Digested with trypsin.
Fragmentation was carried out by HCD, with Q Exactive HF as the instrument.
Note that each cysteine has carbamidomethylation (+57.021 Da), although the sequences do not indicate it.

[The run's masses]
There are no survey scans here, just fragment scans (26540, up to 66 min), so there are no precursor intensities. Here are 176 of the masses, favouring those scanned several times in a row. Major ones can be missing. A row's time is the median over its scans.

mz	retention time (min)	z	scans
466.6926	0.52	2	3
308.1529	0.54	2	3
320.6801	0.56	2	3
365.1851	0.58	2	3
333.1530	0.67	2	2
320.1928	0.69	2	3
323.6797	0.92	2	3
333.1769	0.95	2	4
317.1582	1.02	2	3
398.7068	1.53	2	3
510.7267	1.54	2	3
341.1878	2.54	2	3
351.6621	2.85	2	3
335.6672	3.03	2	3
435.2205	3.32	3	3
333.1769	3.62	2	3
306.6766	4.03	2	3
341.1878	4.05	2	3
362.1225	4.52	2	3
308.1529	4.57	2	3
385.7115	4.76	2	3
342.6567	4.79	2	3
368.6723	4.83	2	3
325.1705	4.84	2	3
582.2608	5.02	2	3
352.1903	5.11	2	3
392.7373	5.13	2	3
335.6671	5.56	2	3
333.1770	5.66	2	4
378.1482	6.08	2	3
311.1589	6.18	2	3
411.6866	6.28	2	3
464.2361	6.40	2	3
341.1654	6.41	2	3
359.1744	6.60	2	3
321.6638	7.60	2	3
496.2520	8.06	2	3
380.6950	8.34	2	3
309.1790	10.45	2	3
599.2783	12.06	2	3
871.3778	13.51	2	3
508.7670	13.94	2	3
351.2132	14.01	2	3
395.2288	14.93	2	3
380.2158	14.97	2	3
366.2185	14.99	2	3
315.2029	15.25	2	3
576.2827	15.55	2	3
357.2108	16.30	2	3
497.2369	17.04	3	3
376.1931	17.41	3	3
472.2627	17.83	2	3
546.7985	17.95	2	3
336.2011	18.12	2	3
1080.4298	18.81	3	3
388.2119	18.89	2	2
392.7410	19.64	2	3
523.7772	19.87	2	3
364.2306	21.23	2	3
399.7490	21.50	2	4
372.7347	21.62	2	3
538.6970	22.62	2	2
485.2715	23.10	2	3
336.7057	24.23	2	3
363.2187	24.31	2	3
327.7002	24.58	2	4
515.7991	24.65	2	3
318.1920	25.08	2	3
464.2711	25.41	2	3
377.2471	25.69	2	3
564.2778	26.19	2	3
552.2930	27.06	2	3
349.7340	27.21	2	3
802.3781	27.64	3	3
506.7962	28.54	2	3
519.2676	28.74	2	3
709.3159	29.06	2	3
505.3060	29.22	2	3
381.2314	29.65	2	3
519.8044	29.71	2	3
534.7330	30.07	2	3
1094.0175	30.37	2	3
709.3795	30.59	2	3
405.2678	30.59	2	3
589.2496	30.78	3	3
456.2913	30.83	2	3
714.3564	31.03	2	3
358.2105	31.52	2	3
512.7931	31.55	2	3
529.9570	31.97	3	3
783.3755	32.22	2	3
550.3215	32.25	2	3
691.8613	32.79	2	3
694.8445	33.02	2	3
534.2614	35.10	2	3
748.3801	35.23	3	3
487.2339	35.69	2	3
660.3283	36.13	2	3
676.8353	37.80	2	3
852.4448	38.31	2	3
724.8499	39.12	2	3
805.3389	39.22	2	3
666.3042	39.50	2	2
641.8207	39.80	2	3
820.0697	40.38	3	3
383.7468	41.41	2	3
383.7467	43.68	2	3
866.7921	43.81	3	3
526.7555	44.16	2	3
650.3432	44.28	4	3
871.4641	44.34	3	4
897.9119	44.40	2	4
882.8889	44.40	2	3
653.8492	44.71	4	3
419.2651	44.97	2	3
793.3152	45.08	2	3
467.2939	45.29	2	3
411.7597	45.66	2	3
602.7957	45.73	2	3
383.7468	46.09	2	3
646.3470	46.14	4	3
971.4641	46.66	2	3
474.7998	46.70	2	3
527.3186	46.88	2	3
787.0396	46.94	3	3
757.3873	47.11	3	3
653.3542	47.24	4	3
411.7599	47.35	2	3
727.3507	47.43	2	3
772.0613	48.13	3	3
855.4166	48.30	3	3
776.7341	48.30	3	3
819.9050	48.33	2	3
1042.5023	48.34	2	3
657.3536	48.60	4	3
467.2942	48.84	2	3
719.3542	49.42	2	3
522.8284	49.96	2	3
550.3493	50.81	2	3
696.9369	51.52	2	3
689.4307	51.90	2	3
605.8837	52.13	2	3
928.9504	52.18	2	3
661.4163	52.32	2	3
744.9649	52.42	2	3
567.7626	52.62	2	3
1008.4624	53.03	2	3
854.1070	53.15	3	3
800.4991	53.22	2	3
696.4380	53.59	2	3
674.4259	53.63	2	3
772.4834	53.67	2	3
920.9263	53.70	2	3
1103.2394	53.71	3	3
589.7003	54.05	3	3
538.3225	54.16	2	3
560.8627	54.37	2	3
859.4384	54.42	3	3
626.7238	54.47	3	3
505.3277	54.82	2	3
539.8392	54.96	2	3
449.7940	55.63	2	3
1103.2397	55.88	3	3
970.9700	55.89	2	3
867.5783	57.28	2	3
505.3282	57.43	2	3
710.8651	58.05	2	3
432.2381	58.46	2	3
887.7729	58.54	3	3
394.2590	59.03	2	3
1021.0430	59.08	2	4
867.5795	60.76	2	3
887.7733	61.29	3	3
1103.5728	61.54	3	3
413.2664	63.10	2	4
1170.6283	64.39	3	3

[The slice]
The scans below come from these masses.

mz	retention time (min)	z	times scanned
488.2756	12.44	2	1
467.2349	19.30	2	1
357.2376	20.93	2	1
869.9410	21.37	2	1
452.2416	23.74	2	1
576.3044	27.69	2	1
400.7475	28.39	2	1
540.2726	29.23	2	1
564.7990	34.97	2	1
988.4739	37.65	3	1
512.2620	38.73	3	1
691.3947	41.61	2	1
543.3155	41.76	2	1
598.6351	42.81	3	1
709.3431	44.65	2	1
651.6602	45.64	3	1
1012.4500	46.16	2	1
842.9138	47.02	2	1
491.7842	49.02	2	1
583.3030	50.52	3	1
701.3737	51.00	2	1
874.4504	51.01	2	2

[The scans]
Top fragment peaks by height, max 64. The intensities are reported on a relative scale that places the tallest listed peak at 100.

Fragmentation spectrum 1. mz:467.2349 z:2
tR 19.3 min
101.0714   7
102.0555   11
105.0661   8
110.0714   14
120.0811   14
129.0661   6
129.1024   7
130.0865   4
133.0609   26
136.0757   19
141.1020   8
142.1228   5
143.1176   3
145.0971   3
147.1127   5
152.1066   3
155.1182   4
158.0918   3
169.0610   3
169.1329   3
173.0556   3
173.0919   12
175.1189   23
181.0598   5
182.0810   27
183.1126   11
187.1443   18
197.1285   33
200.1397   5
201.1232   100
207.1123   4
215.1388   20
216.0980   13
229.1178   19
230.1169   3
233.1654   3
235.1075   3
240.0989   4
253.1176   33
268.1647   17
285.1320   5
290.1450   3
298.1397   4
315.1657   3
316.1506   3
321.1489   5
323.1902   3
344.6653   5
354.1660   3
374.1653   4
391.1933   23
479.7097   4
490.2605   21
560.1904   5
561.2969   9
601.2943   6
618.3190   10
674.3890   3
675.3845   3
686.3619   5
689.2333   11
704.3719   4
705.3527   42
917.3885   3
Proposed sequence: DLSQVTDR, probability 99%
Ion assignments: y1 = 175.1189; y2 = 290.1450; y3 = 391.1933; y4 = 490.2605; y5 = 618.3190; y6 = 705.3527; b2 = 229.1178; b3 = 316.1506; y1-NH3 = 158.0918; y3-NH3 = 374.1653; y5-NH3 = 601.2943; y6-NH3²⁺ = 344.6653; b3-H2O = 298.1397; a2 = 201.1232; internal SQV = 315.1657; Imm-Q = 101.0714

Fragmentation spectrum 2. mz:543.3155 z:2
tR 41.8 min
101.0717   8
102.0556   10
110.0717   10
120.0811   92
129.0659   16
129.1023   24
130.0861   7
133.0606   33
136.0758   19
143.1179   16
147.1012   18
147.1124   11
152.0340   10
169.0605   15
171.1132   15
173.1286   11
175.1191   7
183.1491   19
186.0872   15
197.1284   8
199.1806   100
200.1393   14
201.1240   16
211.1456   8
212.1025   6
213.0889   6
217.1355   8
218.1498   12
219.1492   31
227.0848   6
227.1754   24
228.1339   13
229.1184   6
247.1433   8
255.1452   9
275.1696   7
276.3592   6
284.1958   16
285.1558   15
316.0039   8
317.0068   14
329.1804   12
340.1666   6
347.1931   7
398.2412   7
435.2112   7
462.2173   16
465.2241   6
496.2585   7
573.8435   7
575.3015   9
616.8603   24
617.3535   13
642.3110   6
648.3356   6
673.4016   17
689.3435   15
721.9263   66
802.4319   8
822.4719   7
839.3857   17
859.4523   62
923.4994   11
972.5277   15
Proposed sequence: LLGLNIDEAK, probability 99%
Ion assignments: y1 = 147.1124; y2 = 218.1498; y3 = 347.1931; y4 = 462.2173; y5 = 575.3015; y6 = 689.3435; y7 = 802.4319; y8 = 859.4523; y9 = 972.5277; b2 = 227.1754; b3 = 284.1958; y1-H2O = 129.1023; y1-NH3 = 130.0861; y2-H2O = 200.1393; y2-NH3 = 201.1240; y3-H2O = 329.1804; a2 = 199.1806; internal GLN = 285.1558; internal LGLN = 398.2412; Imm-E = 102.0556

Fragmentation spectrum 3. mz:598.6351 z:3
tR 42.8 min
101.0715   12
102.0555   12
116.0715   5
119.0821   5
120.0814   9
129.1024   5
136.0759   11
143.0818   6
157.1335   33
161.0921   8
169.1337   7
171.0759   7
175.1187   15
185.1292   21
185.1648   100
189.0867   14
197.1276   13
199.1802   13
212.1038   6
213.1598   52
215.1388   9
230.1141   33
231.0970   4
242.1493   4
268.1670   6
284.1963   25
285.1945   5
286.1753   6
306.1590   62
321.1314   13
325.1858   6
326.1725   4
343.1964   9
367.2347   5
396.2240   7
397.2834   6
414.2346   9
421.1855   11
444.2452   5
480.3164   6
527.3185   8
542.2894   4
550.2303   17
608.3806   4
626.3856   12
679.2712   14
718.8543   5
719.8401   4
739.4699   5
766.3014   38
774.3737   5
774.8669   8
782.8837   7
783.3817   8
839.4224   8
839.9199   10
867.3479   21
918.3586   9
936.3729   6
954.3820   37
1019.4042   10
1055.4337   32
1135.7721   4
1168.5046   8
Proposed sequence: VIAITQLTSTSEEDMR, probability 99%
Ion assignments: y1 = 175.1187; y2 = 306.1590; y3 = 421.1855; y4 = 550.2303; y5 = 679.2712; y6 = 766.3014; y7 = 867.3479; y8 = 954.3820; y9 = 1055.4337; y10 = 1168.5046; b2 = 213.1598; b3 = 284.1963; b4 = 397.2834; b6 = 626.3856; b7 = 739.4699; y8-H2O = 936.3729; b5-H2O = 480.3164; b6-H2O = 608.3806; a2 = 185.1648; internal IA-CO = 157.1335; internal TS-CO = 161.0921; internal TS-H2O = 171.0759; internal IA = 185.1292; internal TS = 189.0867; internal IT-H2O = 197.1276; internal TQ-H2O = 212.1038; internal IT = 215.1388; internal TQ = 230.1141; internal QL = 242.1493; internal AIT-H2O = 268.1670; internal AIT = 286.1753; internal ITQ-H2O = 325.1858; internal ITQ = 343.1964; internal AITQ = 414.2346; internal TQLT = 444.2452; Imm-Q = 101.0715; Imm-E = 102.0555

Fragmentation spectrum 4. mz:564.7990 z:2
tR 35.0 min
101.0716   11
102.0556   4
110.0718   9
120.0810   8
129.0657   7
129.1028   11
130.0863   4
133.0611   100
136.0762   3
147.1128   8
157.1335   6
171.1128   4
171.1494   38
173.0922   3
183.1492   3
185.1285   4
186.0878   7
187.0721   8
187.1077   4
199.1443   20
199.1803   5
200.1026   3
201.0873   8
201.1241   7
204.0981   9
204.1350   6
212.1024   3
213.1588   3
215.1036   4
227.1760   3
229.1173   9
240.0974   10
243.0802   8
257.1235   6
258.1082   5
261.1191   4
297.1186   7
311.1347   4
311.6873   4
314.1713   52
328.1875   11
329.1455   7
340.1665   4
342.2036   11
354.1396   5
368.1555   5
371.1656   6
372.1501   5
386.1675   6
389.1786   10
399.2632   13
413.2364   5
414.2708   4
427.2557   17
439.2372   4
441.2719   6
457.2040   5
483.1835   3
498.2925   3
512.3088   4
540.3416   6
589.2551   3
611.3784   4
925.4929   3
Proposed sequence: VVDLIAEQGAN, probability 99%
Ion assignments: y1 = 133.0611; y2 = 204.0981; y3 = 261.1191; y4 = 389.1786; y6 = 589.2551; b2 = 199.1443; b3 = 314.1713; b4 = 427.2557; b5 = 540.3416; b6 = 611.3784; b9 = 925.4929; y2-H2O = 186.0878; y2-NH3 = 187.0721; y4-H2O = 371.1656; y4-NH3 = 372.1501; a2 = 171.1494; a4 = 399.2632; internal GA = 129.0657; internal IA-CO = 157.1335; internal AE-CO = 173.0922; internal IA = 185.1285; internal VD-CO = 187.1077; internal LI-CO = 199.1803; internal AE = 201.0873; internal DL-CO = 201.1241; internal VD = 215.1036; internal LI = 227.1760; internal DL = 229.1173; internal EQ-H2O = 240.0974; internal QGA = 257.1235; internal EQ = 258.1082; internal AEQ-H2O = 311.1347; internal VDL = 328.1875; internal AEQ = 329.1455; internal DLI = 342.2036; internal AEQG = 386.1675; internal VDLI = 441.2719; Imm-Q = 101.0716; Imm-E = 102.0556

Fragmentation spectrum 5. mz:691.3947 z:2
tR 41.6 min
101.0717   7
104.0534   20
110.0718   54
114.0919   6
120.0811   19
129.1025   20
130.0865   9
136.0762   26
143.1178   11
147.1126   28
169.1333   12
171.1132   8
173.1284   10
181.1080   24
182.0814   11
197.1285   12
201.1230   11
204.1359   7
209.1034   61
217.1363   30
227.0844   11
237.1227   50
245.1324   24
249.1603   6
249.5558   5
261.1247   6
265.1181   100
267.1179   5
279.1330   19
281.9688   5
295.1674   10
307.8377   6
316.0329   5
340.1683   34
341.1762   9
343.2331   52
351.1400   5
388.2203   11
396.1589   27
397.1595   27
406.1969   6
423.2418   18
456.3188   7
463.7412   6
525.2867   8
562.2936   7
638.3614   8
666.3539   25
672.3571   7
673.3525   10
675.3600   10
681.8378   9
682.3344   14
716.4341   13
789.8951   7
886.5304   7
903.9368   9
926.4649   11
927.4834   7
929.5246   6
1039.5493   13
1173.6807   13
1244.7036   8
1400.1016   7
Proposed sequence: HASSLGLPYLPVK, probability 99%
Ion assignments: y1 = 147.1126; y3 = 343.2331; y4 = 456.3188; y6 = 716.4341; y8 = 886.5304; y11 = 1173.6807; y12 = 1244.7036; b2 = 209.1034; b7 = 666.3539; b9 = 926.4649; b9²⁺ = 463.7412; b10 = 1039.5493; y1-H2O = 129.1025; y1-NH3 = 130.0865; a2 = 181.1080; a7 = 638.3614; Imm-H = 110.0718; Imm-Y = 136.0762

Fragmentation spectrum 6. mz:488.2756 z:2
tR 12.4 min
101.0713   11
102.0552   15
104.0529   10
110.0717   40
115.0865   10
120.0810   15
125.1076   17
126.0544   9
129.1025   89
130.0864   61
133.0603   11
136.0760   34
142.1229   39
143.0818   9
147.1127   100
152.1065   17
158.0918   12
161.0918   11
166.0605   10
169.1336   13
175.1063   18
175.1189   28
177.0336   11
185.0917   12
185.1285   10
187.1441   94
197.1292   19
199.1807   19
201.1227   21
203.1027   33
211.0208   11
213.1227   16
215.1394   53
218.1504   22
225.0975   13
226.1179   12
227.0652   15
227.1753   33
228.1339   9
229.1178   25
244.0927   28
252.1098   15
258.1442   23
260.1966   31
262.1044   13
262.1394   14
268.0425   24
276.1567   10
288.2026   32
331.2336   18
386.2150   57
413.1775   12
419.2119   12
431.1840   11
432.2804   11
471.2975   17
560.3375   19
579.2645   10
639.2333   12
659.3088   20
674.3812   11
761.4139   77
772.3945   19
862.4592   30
Proposed sequence: LTSNGATIAK, probability 99%
Ion assignments: y1 = 147.1127; y2 = 218.1504; y3 = 331.2336; y4 = 432.2804; y6 = 560.3375; y7 = 674.3812; y8 = 761.4139; y9 = 862.4592; b2 = 215.1394; y1-H2O = 129.1025; y1-NH3 = 130.0864; y2-NH3 = 201.1227; b2-H2O = 197.1292; a2 = 187.1441

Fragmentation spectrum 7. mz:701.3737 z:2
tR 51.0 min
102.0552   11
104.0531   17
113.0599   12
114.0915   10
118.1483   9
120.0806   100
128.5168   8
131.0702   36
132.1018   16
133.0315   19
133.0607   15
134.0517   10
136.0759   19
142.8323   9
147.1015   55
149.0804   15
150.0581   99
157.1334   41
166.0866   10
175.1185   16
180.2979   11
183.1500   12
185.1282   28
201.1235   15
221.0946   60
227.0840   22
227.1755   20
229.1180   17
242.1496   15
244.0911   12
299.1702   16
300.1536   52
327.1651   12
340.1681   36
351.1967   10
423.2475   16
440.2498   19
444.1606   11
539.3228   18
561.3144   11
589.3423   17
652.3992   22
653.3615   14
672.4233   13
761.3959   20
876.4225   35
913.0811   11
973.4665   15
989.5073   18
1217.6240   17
Proposed sequence: AIDLIDEAAAMIR, probability 99%
Ion assignments: y1 = 175.1185; y5 = 561.3144; y7 = 761.3959; y8 = 876.4225; y9 = 989.5073; y11 = 1217.6240; b2 = 185.1282; b3 = 300.1536; a2 = 157.1334; Imm-E = 102.0552; Imm-M = 104.0531

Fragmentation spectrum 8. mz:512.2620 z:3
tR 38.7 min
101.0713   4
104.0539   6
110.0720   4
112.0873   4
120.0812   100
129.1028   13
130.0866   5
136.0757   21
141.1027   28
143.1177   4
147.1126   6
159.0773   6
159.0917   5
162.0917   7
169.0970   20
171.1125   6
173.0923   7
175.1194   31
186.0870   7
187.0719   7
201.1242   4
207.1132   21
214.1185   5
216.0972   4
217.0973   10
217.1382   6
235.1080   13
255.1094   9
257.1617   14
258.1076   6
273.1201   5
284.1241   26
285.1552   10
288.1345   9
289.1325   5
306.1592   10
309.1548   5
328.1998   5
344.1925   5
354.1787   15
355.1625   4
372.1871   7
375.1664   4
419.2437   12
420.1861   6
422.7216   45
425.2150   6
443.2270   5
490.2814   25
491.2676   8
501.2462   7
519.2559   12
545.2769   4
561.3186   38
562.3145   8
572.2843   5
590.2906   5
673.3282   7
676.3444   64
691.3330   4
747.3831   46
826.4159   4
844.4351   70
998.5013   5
Proposed sequence: FSAGGVATPADAALMR, probability 99%
Ion assignments: y1 = 175.1194; y2 = 306.1592; y3 = 419.2437; y4 = 490.2814; y5 = 561.3186; y6 = 676.3444; y7 = 747.3831; y8 = 844.4351; y8²⁺ = 422.7216; b2 = 235.1080; b5 = 420.1861; b6 = 519.2559; b7 = 590.2906; y2-NH3 = 289.1325; y10-H2O = 998.5013; b2-H2O = 217.0973; b3-H2O = 288.1345; b6-H2O = 501.2462; b7-H2O = 572.2843; b8-H2O = 673.3282; a2 = 207.1132; internal PA-CO = 141.1027; internal VA-CO = 143.1177; internal SA = 159.0773; internal PA = 169.0970; internal VA = 171.1125; internal AT = 173.0923; internal AGG = 186.0870; internal AD = 187.0719; internal GGV = 214.1185; internal SAG = 216.0972; internal ADA = 258.1076; internal SAGG = 273.1201; internal PAD = 284.1241; internal AGGV = 285.1552; internal PADA = 355.1625; Imm-M = 104.0539; Imm-R-NH3 = 112.0873; Imm-F = 120.0812

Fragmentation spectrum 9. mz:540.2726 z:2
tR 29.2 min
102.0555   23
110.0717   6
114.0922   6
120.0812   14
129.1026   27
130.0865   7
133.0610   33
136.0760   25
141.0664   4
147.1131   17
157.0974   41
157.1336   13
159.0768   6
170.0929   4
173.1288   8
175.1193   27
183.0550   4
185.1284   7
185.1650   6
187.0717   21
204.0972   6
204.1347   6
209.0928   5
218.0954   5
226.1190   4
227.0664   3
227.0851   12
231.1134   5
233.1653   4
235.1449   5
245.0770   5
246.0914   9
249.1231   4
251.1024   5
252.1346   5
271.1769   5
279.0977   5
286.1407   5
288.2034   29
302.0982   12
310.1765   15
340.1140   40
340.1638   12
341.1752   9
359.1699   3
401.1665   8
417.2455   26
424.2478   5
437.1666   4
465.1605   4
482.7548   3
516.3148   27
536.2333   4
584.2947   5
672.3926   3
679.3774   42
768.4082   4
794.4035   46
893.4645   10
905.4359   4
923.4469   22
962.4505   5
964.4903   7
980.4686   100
Proposed sequence: VGEDYVEIR, probability 99%
Ion assignments: y1 = 175.1193; y2 = 288.2034; y3 = 417.2455; y4 = 516.3148; y5 = 679.3774; y6 = 794.4035; y7 = 923.4469; y8 = 980.4686; b2 = 157.0974; b3 = 286.1407; b4 = 401.1665; y2-NH3 = 271.1769; y8-H2O = 962.4505; a2 = 129.1026; internal GE-CO = 159.0768; internal GE = 187.0717; internal ED-H2O = 227.0664; internal ED = 245.0770; internal DY-CO = 251.1024; internal DY = 279.0977; internal GED = 302.0982; internal GEDY = 465.1605; Imm-E = 102.0555; Imm-Y = 136.0760

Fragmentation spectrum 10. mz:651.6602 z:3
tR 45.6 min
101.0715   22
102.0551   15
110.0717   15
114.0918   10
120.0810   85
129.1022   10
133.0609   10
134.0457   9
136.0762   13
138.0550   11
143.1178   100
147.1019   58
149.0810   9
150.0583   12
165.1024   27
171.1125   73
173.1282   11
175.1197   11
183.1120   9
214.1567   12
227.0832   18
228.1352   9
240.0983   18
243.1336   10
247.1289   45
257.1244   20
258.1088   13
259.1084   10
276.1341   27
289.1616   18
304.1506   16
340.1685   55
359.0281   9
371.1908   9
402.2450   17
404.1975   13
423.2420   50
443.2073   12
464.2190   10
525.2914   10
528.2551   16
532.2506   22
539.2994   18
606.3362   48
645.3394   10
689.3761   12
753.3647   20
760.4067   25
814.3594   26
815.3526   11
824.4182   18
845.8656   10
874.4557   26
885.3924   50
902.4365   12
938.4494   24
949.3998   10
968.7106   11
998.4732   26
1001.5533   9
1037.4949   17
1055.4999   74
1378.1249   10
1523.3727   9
Proposed sequence: FQQQLEQLNAM[Oxidation]GFLNR, probability 90%
Ion assignments: y1 = 175.1197; y2 = 289.1616; y3 = 402.2450; y5 = 606.3362; y6 = 753.3647; y8 = 938.4494; b2 = 276.1341; b3 = 404.1975; b4 = 532.2506; b5 = 645.3394; b7 = 902.4365; y6-CH4SO = 689.3761; y7-CH4SO = 760.4067; y8-CH4SO = 874.4557; b2-NH3 = 259.1084; internal QLE = 371.1908; Imm-Q = 101.0715; Imm-E = 102.0551; Imm-F = 120.0810

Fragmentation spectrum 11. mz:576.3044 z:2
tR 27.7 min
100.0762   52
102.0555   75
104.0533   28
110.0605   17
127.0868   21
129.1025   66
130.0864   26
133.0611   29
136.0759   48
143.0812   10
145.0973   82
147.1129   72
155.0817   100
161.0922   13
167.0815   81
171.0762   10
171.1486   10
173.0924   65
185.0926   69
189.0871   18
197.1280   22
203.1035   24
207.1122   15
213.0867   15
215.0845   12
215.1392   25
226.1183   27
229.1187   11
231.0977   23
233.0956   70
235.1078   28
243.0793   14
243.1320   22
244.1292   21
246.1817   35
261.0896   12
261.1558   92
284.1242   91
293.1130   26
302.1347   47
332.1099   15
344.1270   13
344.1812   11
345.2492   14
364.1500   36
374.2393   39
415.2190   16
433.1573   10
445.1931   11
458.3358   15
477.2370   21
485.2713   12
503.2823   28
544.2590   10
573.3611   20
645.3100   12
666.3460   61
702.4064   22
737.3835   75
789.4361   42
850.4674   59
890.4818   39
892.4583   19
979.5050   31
Proposed sequence: ATELAYEINK, probability 90%
Ion assignments: y1 = 147.1129; y2 = 261.1558; y3 = 374.2393; y4 = 503.2823; y5 = 666.3460; y6 = 737.3835; y7 = 850.4674; y8 = 979.5050; b2 = 173.0924; b3 = 302.1347; b4 = 415.2190; y1-H2O = 129.1025; y1-NH3 = 130.0864; y2-NH3 = 244.1292; y4-H2O = 485.2713; b2-H2O = 155.0817; b3-H2O = 284.1242; a2 = 145.0973; internal TE-CO = 203.1035; internal AY-CO = 207.1122; internal TE-H2O = 213.0867; internal EL-CO = 215.1392; internal TE = 231.0977; internal AY = 235.1078; internal EL = 243.1320; internal YE = 293.1130; internal TEL = 344.1812; internal AYE = 364.1500; internal ELAY = 477.2370; Imm-E = 102.0555; Imm-Y = 136.0759
Likely co-fragmented peptide: EMTSEDLVVK, 2+, precursor 575.79. Ions: y2 = 246.1817; b2 = 261.0896; y3 = 345.2492; y4 = 458.3358; y5 = 573.3611; y6 = 702.4064; y7 = 789.4361; y8 = 890.4818

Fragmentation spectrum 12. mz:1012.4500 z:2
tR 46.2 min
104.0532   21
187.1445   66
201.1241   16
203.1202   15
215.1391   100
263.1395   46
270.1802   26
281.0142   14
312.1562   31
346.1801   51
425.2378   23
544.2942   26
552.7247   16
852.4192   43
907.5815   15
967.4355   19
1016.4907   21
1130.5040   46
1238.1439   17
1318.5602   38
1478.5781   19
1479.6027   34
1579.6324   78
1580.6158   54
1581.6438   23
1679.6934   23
Proposed sequence: TLMVTCGMYDSSGEFAVR, probability 99%
Ion assignments: y8 = 852.4192; y9 = 967.4355; y10 = 1130.5040; y12 = 1318.5602; y13 = 1478.5781; y14 = 1579.6324; b2 = 215.1391; b3 = 346.1801; b15 = 1679.6934; a2 = 187.1445; internal VT = 201.1241; Imm-M = 104.0532

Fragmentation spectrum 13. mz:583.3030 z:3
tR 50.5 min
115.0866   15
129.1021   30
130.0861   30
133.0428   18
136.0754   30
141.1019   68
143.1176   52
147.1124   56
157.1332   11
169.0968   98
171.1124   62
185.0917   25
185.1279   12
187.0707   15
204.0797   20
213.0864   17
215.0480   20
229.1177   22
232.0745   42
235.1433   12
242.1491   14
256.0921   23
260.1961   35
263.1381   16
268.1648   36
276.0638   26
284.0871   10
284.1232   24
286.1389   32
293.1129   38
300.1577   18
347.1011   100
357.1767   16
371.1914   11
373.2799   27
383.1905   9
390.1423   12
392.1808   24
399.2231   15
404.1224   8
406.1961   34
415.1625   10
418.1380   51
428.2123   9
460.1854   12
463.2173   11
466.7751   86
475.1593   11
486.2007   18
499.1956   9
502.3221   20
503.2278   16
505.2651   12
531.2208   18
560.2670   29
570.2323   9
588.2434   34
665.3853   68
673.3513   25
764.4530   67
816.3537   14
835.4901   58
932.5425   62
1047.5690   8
Proposed sequence: ACDALGLDPAVYELLK, probability 99%
Ion assignments: y1 = 147.1124; y2 = 260.1961; y3 = 373.2799; y4 = 502.3221; y5 = 665.3853; y6 = 764.4530; y7 = 835.4901; y8 = 932.5425; y8²⁺ = 466.7751; y9 = 1047.5690; b2 = 232.0745; b3 = 347.1011; b4 = 418.1380; b5 = 531.2208; b6 = 588.2434; b8 = 816.3537; y1-H2O = 129.1021; y1-NH3 = 130.0861; b6-H2O = 570.2323; a2 = 204.0797; a4 = 390.1423; a5 = 503.2278; internal PA-CO = 141.1019; internal LG-CO = 143.1176; internal AL-CO = 157.1332; internal PA = 169.0968; internal LG = 171.1124; internal DP-CO = 185.0917; internal AL = 185.1279; internal DA = 187.0707; internal DP = 213.0864; internal LD = 229.1177; internal VY-CO = 235.1433; internal ALG = 242.1491; internal VY = 263.1381; internal PAV = 268.1648; internal CD = 276.0638; internal DPA = 284.1232; internal GLD = 286.1389; internal YE = 293.1129; internal DALG = 357.1767; internal GLDP = 383.1905; internal VYE = 392.1808; internal LGLD = 399.2231; internal YEL = 406.1961; internal CDAL = 460.1854; internal AVYE = 463.2173; internal VYEL = 505.2651; internal PAVYE = 560.2670; internal PAVYEL = 673.3513; Imm-C(cam) = 133.0428; Imm-Y = 136.0754

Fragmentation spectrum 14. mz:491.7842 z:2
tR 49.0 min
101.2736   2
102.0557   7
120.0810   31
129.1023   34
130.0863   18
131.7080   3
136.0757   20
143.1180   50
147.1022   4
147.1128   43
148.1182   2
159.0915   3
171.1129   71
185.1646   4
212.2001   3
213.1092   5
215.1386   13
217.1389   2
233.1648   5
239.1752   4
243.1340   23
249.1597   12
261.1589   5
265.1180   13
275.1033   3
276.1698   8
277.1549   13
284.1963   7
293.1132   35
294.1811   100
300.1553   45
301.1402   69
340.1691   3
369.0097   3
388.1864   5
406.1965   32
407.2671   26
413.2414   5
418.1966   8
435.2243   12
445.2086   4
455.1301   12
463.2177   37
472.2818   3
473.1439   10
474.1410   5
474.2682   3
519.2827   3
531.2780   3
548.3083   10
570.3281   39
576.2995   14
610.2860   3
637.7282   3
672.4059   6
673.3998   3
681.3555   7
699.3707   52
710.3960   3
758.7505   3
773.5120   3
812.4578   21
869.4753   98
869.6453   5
Proposed sequence: LGIEYIFK, probability 99%
Ion assignments: y1 = 147.1128; y2 = 294.1811; y3 = 407.2671; y4 = 570.3281; y5 = 699.3707; y6 = 812.4578; y7 = 869.4753; b2 = 171.1129; b3 = 284.1963; b4 = 413.2414; b5 = 576.2995; y1-H2O = 129.1023; y1-NH3 = 130.0863; y2-H2O = 276.1698; y2-NH3 = 277.1549; y5-H2O = 681.3555; a2 = 143.1180; a5 = 548.3083; internal IE-CO = 215.1386; internal IF-CO = 233.1648; internal IE = 243.1340; internal IF = 261.1589; internal EY-CO = 265.1180; internal EY-H2O = 275.1033; internal EY = 293.1132; internal GIE = 300.1553; internal IEY-H2O = 388.1864; internal IEY = 406.1965; internal GIEY = 463.2177; internal IEYI = 519.2827; Imm-E = 102.0557; Imm-F = 120.0810; Imm-Y = 136.0757; y1+i = 148.1182

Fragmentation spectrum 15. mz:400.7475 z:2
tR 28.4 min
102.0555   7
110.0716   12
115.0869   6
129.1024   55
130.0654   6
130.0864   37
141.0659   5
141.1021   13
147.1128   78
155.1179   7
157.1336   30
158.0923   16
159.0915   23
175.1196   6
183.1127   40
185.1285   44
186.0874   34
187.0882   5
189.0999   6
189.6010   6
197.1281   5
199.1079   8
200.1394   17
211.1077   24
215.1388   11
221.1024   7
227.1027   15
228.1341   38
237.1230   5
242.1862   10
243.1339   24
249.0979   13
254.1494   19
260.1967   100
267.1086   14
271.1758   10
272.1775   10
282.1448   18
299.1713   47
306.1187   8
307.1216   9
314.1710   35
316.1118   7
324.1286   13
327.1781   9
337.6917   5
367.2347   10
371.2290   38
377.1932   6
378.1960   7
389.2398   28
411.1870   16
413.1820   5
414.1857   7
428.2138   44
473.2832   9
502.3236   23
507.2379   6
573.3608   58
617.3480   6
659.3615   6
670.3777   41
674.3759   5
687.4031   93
Proposed sequence: INALELK, probability 90%
Ion assignments: y1 = 147.1128; y2 = 260.1967; y3 = 389.2398; y4 = 502.3236; y5 = 573.3608; y6 = 687.4031; b2 = 228.1341; b3 = 299.1713; y1-H2O = 129.1024; y1-NH3 = 130.0864; y2-H2O = 242.1862; y3-H2O = 371.2290; y6-NH3 = 670.3777; b2-NH3 = 211.1077; b3-NH3 = 282.1448; a2 = 200.1394; a3 = 271.1758; internal AL-CO = 157.1336; internal NA-CO = 158.0923; internal AL = 185.1285; internal NA = 186.0874; internal LE-CO = 215.1388; internal LE = 243.1339; internal ALE = 314.1710; internal NALE = 428.2138; Imm-E = 102.0555

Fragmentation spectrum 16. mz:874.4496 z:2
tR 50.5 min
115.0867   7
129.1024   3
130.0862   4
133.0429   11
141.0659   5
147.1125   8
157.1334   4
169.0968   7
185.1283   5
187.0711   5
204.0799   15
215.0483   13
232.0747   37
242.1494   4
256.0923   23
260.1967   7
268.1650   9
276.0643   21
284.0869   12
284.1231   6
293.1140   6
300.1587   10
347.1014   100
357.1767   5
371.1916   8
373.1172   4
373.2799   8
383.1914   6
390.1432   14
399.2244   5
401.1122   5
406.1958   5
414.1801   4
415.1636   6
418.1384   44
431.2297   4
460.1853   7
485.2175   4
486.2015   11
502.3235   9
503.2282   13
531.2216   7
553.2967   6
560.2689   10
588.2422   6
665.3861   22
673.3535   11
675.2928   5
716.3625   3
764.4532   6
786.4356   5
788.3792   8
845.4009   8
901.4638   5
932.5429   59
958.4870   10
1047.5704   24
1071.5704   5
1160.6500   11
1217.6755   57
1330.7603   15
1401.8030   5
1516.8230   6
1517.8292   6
The same neutral mass as scan 13, at another charge and at about the same time. Recurring here: that scan's y1, y2, y3, y4, y5, y6, y8 and y9.
Proposed sequence: ACDALGLDPAVYELLK, probability 99%
Ion assignments: y1 = 147.1125; y2 = 260.1967; y3 = 373.2799; y4 = 502.3235; y5 = 665.3861; y6 = 764.4532; y8 = 932.5429; y9 = 1047.5704; y10 = 1160.6500; y11 = 1217.6755; y12 = 1330.7603; y13 = 1401.8030; y14 = 1516.8230; b2 = 232.0747; b3 = 347.1014; b4 = 418.1384; b5 = 531.2216; b6 = 588.2422; y1-H2O = 129.1024; y1-NH3 = 130.0862; a2 = 204.0799; a4 = 390.1432; a5 = 503.2282; internal AL-CO = 157.1334; internal PA = 169.0968; internal AL = 185.1283; internal DA = 187.0711; internal ALG = 242.1494; internal PAV = 268.1650; internal CD = 276.0643; internal DPA = 284.1231; internal YE = 293.1140; internal DALG = 357.1767; internal GLDP = 383.1914; internal LGLD = 399.2244; internal YEL = 406.1958; internal PAVY = 431.2297; internal CDAL = 460.1853; internal PAVYE = 560.2689; internal PAVYEL = 673.3535; Imm-C(cam) = 133.0429; y14+i = 1517.8292

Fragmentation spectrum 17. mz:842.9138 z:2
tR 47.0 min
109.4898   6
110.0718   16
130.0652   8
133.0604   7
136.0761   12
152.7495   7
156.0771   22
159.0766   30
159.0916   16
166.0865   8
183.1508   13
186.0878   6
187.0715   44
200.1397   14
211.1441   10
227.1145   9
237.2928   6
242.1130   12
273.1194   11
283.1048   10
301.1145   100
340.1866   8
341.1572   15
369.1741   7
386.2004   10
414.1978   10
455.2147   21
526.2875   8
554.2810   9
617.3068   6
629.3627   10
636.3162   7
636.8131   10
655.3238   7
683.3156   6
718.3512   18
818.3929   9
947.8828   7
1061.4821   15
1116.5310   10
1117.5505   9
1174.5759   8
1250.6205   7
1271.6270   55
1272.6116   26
Proposed sequence: DANIPLEDVTYINAH, probability 99%
Ion assignments: y1 = 156.0771; y2 = 227.1145; y3 = 341.1572; y5 = 617.3068; y6 = 718.3512; y9 = 1061.4821; y10 = 1174.5759; y11 = 1271.6270; y11²⁺ = 636.3162; b2 = 187.0715; b3 = 301.1145; b4 = 414.1978; b3-H2O = 283.1048; a2 = 159.0766; a3 = 273.1194; internal IP-CO = 183.1508; internal AN = 186.0878; internal IP = 211.1441; internal PLE = 340.1866; internal PLED = 455.2147; internal PLEDV = 554.2810; Imm-H = 110.0718; Imm-Y = 136.0761; y11²⁺+i = 636.8131

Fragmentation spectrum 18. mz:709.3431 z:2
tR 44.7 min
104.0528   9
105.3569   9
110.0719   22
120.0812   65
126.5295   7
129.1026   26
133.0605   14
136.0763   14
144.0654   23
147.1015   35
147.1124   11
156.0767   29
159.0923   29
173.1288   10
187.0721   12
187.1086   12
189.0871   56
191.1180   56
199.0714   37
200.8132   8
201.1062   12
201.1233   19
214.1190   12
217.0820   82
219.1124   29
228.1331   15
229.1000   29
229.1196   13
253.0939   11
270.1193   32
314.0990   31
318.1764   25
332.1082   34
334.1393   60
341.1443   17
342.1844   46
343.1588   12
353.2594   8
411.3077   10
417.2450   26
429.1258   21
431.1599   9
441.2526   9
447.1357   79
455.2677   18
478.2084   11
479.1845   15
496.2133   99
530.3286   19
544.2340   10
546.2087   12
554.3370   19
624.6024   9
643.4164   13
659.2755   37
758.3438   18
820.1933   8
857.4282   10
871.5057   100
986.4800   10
Proposed sequence: AFDLNVVYPENH, probability 99%
Ion assignments: y1 = 156.0767; y2 = 270.1193; y4 = 496.2133; y5 = 659.2755; y6 = 758.3438; b2 = 219.1124; b3 = 334.1393; y2-NH3 = 253.0939; y4-H2O = 478.2084; y4-NH3 = 479.1845; b5-NH3 = 544.2340; a2 = 191.1180; internal PEN = 341.1443; internal DLN = 343.1588; Imm-H = 110.0719; Imm-F = 120.0812; Imm-Y = 136.0763

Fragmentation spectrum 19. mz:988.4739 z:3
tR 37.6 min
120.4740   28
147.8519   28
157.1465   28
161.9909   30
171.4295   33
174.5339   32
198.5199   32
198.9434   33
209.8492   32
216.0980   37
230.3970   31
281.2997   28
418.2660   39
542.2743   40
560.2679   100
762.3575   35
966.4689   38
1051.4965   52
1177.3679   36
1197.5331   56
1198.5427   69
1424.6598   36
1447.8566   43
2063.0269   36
Proposed sequence: NTTVNHVGDITVGETNIGSSGFTTPSDNK picked at isotope +1, probability 90%
Ion assignments: y5 = 560.2679; y7 = 762.3575; y9 = 966.4689; y12 = 1197.5331; y14 = 1424.6598; b2 = 216.0980; b10 = 1051.4965; y12+i = 1198.5427

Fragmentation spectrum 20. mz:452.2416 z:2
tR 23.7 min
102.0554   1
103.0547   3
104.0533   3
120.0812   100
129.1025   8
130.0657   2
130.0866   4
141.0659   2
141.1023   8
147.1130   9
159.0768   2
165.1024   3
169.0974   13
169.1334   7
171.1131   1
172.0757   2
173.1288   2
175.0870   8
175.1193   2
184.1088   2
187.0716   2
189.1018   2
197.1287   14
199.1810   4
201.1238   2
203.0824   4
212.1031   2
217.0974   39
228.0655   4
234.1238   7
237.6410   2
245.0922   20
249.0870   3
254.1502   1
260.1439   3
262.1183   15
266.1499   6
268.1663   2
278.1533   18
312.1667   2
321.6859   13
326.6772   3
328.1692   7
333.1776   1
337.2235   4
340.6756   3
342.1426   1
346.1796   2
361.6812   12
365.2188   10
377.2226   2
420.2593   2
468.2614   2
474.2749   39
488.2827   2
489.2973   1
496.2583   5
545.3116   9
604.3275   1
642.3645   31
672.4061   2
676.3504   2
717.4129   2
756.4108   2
Proposed sequence: FNPAPVMK, probability 99%
Ion assignments: y1 = 147.1130; y2 = 278.1533; y3 = 377.2226; y4 = 474.2749; y4²⁺ = 237.6410; y5 = 545.3116; y6 = 642.3645; y6²⁺ = 321.6859; y7 = 756.4108; b2 = 262.1183; y1-H2O = 129.1025; y1-NH3 = 130.0866; y2-H2O = 260.1439; b2-NH3 = 245.0922; b3-NH3 = 342.1426; a2 = 234.1238; internal PA-CO = 141.1023; internal PA = 169.0974; internal PV-CO = 169.1334; internal NP-CO = 184.1088; internal PV = 197.1287; internal NP = 212.1031; internal PAP = 266.1499; internal APV = 268.1663; internal PVM = 328.1692; internal PAPV = 365.2188; internal PAPVM = 496.2583; Imm-M = 104.0533; Imm-F = 120.0812

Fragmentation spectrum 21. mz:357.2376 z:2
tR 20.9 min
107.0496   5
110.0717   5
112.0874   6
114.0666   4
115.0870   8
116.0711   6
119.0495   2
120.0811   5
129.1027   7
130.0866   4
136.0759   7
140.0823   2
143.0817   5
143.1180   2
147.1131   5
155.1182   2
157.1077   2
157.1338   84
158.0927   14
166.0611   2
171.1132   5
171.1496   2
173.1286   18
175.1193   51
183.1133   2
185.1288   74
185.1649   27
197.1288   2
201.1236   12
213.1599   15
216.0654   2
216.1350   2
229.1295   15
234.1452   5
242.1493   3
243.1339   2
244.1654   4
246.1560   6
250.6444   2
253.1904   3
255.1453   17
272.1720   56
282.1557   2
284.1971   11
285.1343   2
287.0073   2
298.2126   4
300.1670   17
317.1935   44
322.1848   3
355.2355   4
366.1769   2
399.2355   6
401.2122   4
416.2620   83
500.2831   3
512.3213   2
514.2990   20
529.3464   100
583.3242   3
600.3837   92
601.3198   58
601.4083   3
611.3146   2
Proposed sequence: IAIVAAR, probability 99%
Ion assignments: y1 = 175.1193; y2 = 246.1560; y3 = 317.1935; y4 = 416.2620; y5 = 529.3464; y6 = 600.3837; b2 = 185.1288; b3 = 298.2126; y1-H2O = 157.1077; y1-NH3 = 158.0927; y2-NH3 = 229.1295; y3-NH3 = 300.1670; y4-NH3 = 399.2355; y5-NH3 = 512.3213; a2 = 157.1338; internal AA-CO = 115.0870; internal AA = 143.0817; internal VA-CO = 143.1180; internal VA = 171.1132; internal IV-CO = 185.1649; internal IV = 213.1599; internal VAA = 242.1493; internal AIV = 284.1971; internal AIVA = 355.2355; Imm-R-NH3 = 112.0874

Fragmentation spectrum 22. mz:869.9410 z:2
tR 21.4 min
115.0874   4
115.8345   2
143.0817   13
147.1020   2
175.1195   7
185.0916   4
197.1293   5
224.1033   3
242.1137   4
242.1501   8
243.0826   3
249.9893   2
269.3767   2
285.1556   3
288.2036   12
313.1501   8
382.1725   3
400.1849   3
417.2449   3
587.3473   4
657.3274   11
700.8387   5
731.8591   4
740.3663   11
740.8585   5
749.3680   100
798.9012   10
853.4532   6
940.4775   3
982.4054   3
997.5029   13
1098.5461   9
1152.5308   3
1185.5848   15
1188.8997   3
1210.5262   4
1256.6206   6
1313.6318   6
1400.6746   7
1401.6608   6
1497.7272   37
Proposed sequence: AAVPSGASTGSHEAVELR, probability 99%
Ion assignments: y1 = 175.1195; y2 = 288.2036; y3 = 417.2449; y5 = 587.3473; y7 = 853.4532; y8 = 940.4775; y9 = 997.5029; y10 = 1098.5461; y11 = 1185.5848; y12 = 1256.6206; y13 = 1313.6318; y13²⁺ = 657.3274; y14 = 1400.6746; y14²⁺ = 700.8387; y15 = 1497.7272; y15²⁺ = 749.3680; y16²⁺ = 798.9012; b2 = 143.0817; b3 = 242.1501; b13 = 1152.5308; y15-H2O²⁺ = 740.3663; y15-NH3²⁺ = 740.8585; a2 = 115.0874; internal PS = 185.0916; internal VP = 197.1293; internal PSG-H2O = 224.1033; internal PSG = 242.1137; internal PSGA = 313.1501; internal PSGAS = 400.1849

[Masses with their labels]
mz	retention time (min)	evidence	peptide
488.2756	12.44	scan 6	LTSNGATIAK
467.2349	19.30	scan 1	DLSQVTDR
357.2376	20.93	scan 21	IAIVAAR
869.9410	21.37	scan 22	AAVPSGASTGSHEAVELR
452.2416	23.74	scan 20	FNPAPVMK
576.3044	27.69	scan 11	ATELAYEINK
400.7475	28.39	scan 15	INALELK
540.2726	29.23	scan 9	VGEDYVEIR
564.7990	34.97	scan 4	VVDLIAEQGAN
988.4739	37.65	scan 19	NTTVNHVGDITVGETNIGSSGFTTPSDNK picked at isotope +1
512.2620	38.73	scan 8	FSAGGVATPADAALMR
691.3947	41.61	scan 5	HASSLGLPYLPVK
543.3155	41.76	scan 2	LLGLNIDEAK
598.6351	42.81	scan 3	VIAITQLTSTSEEDMR
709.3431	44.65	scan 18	AFDLNVVYPENH
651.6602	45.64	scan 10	FQQQLEQLNAM[Oxidation]GFLNR
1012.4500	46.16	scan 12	TLMVTCGMYDSSGEFAVR
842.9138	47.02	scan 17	DANIPLEDVTYINAH
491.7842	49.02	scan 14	LGIEYIFK
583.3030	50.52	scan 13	ACDALGLDPAVYELLK
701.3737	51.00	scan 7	AIDLIDEAAAMIR
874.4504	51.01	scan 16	ACDALGLDPAVYELLK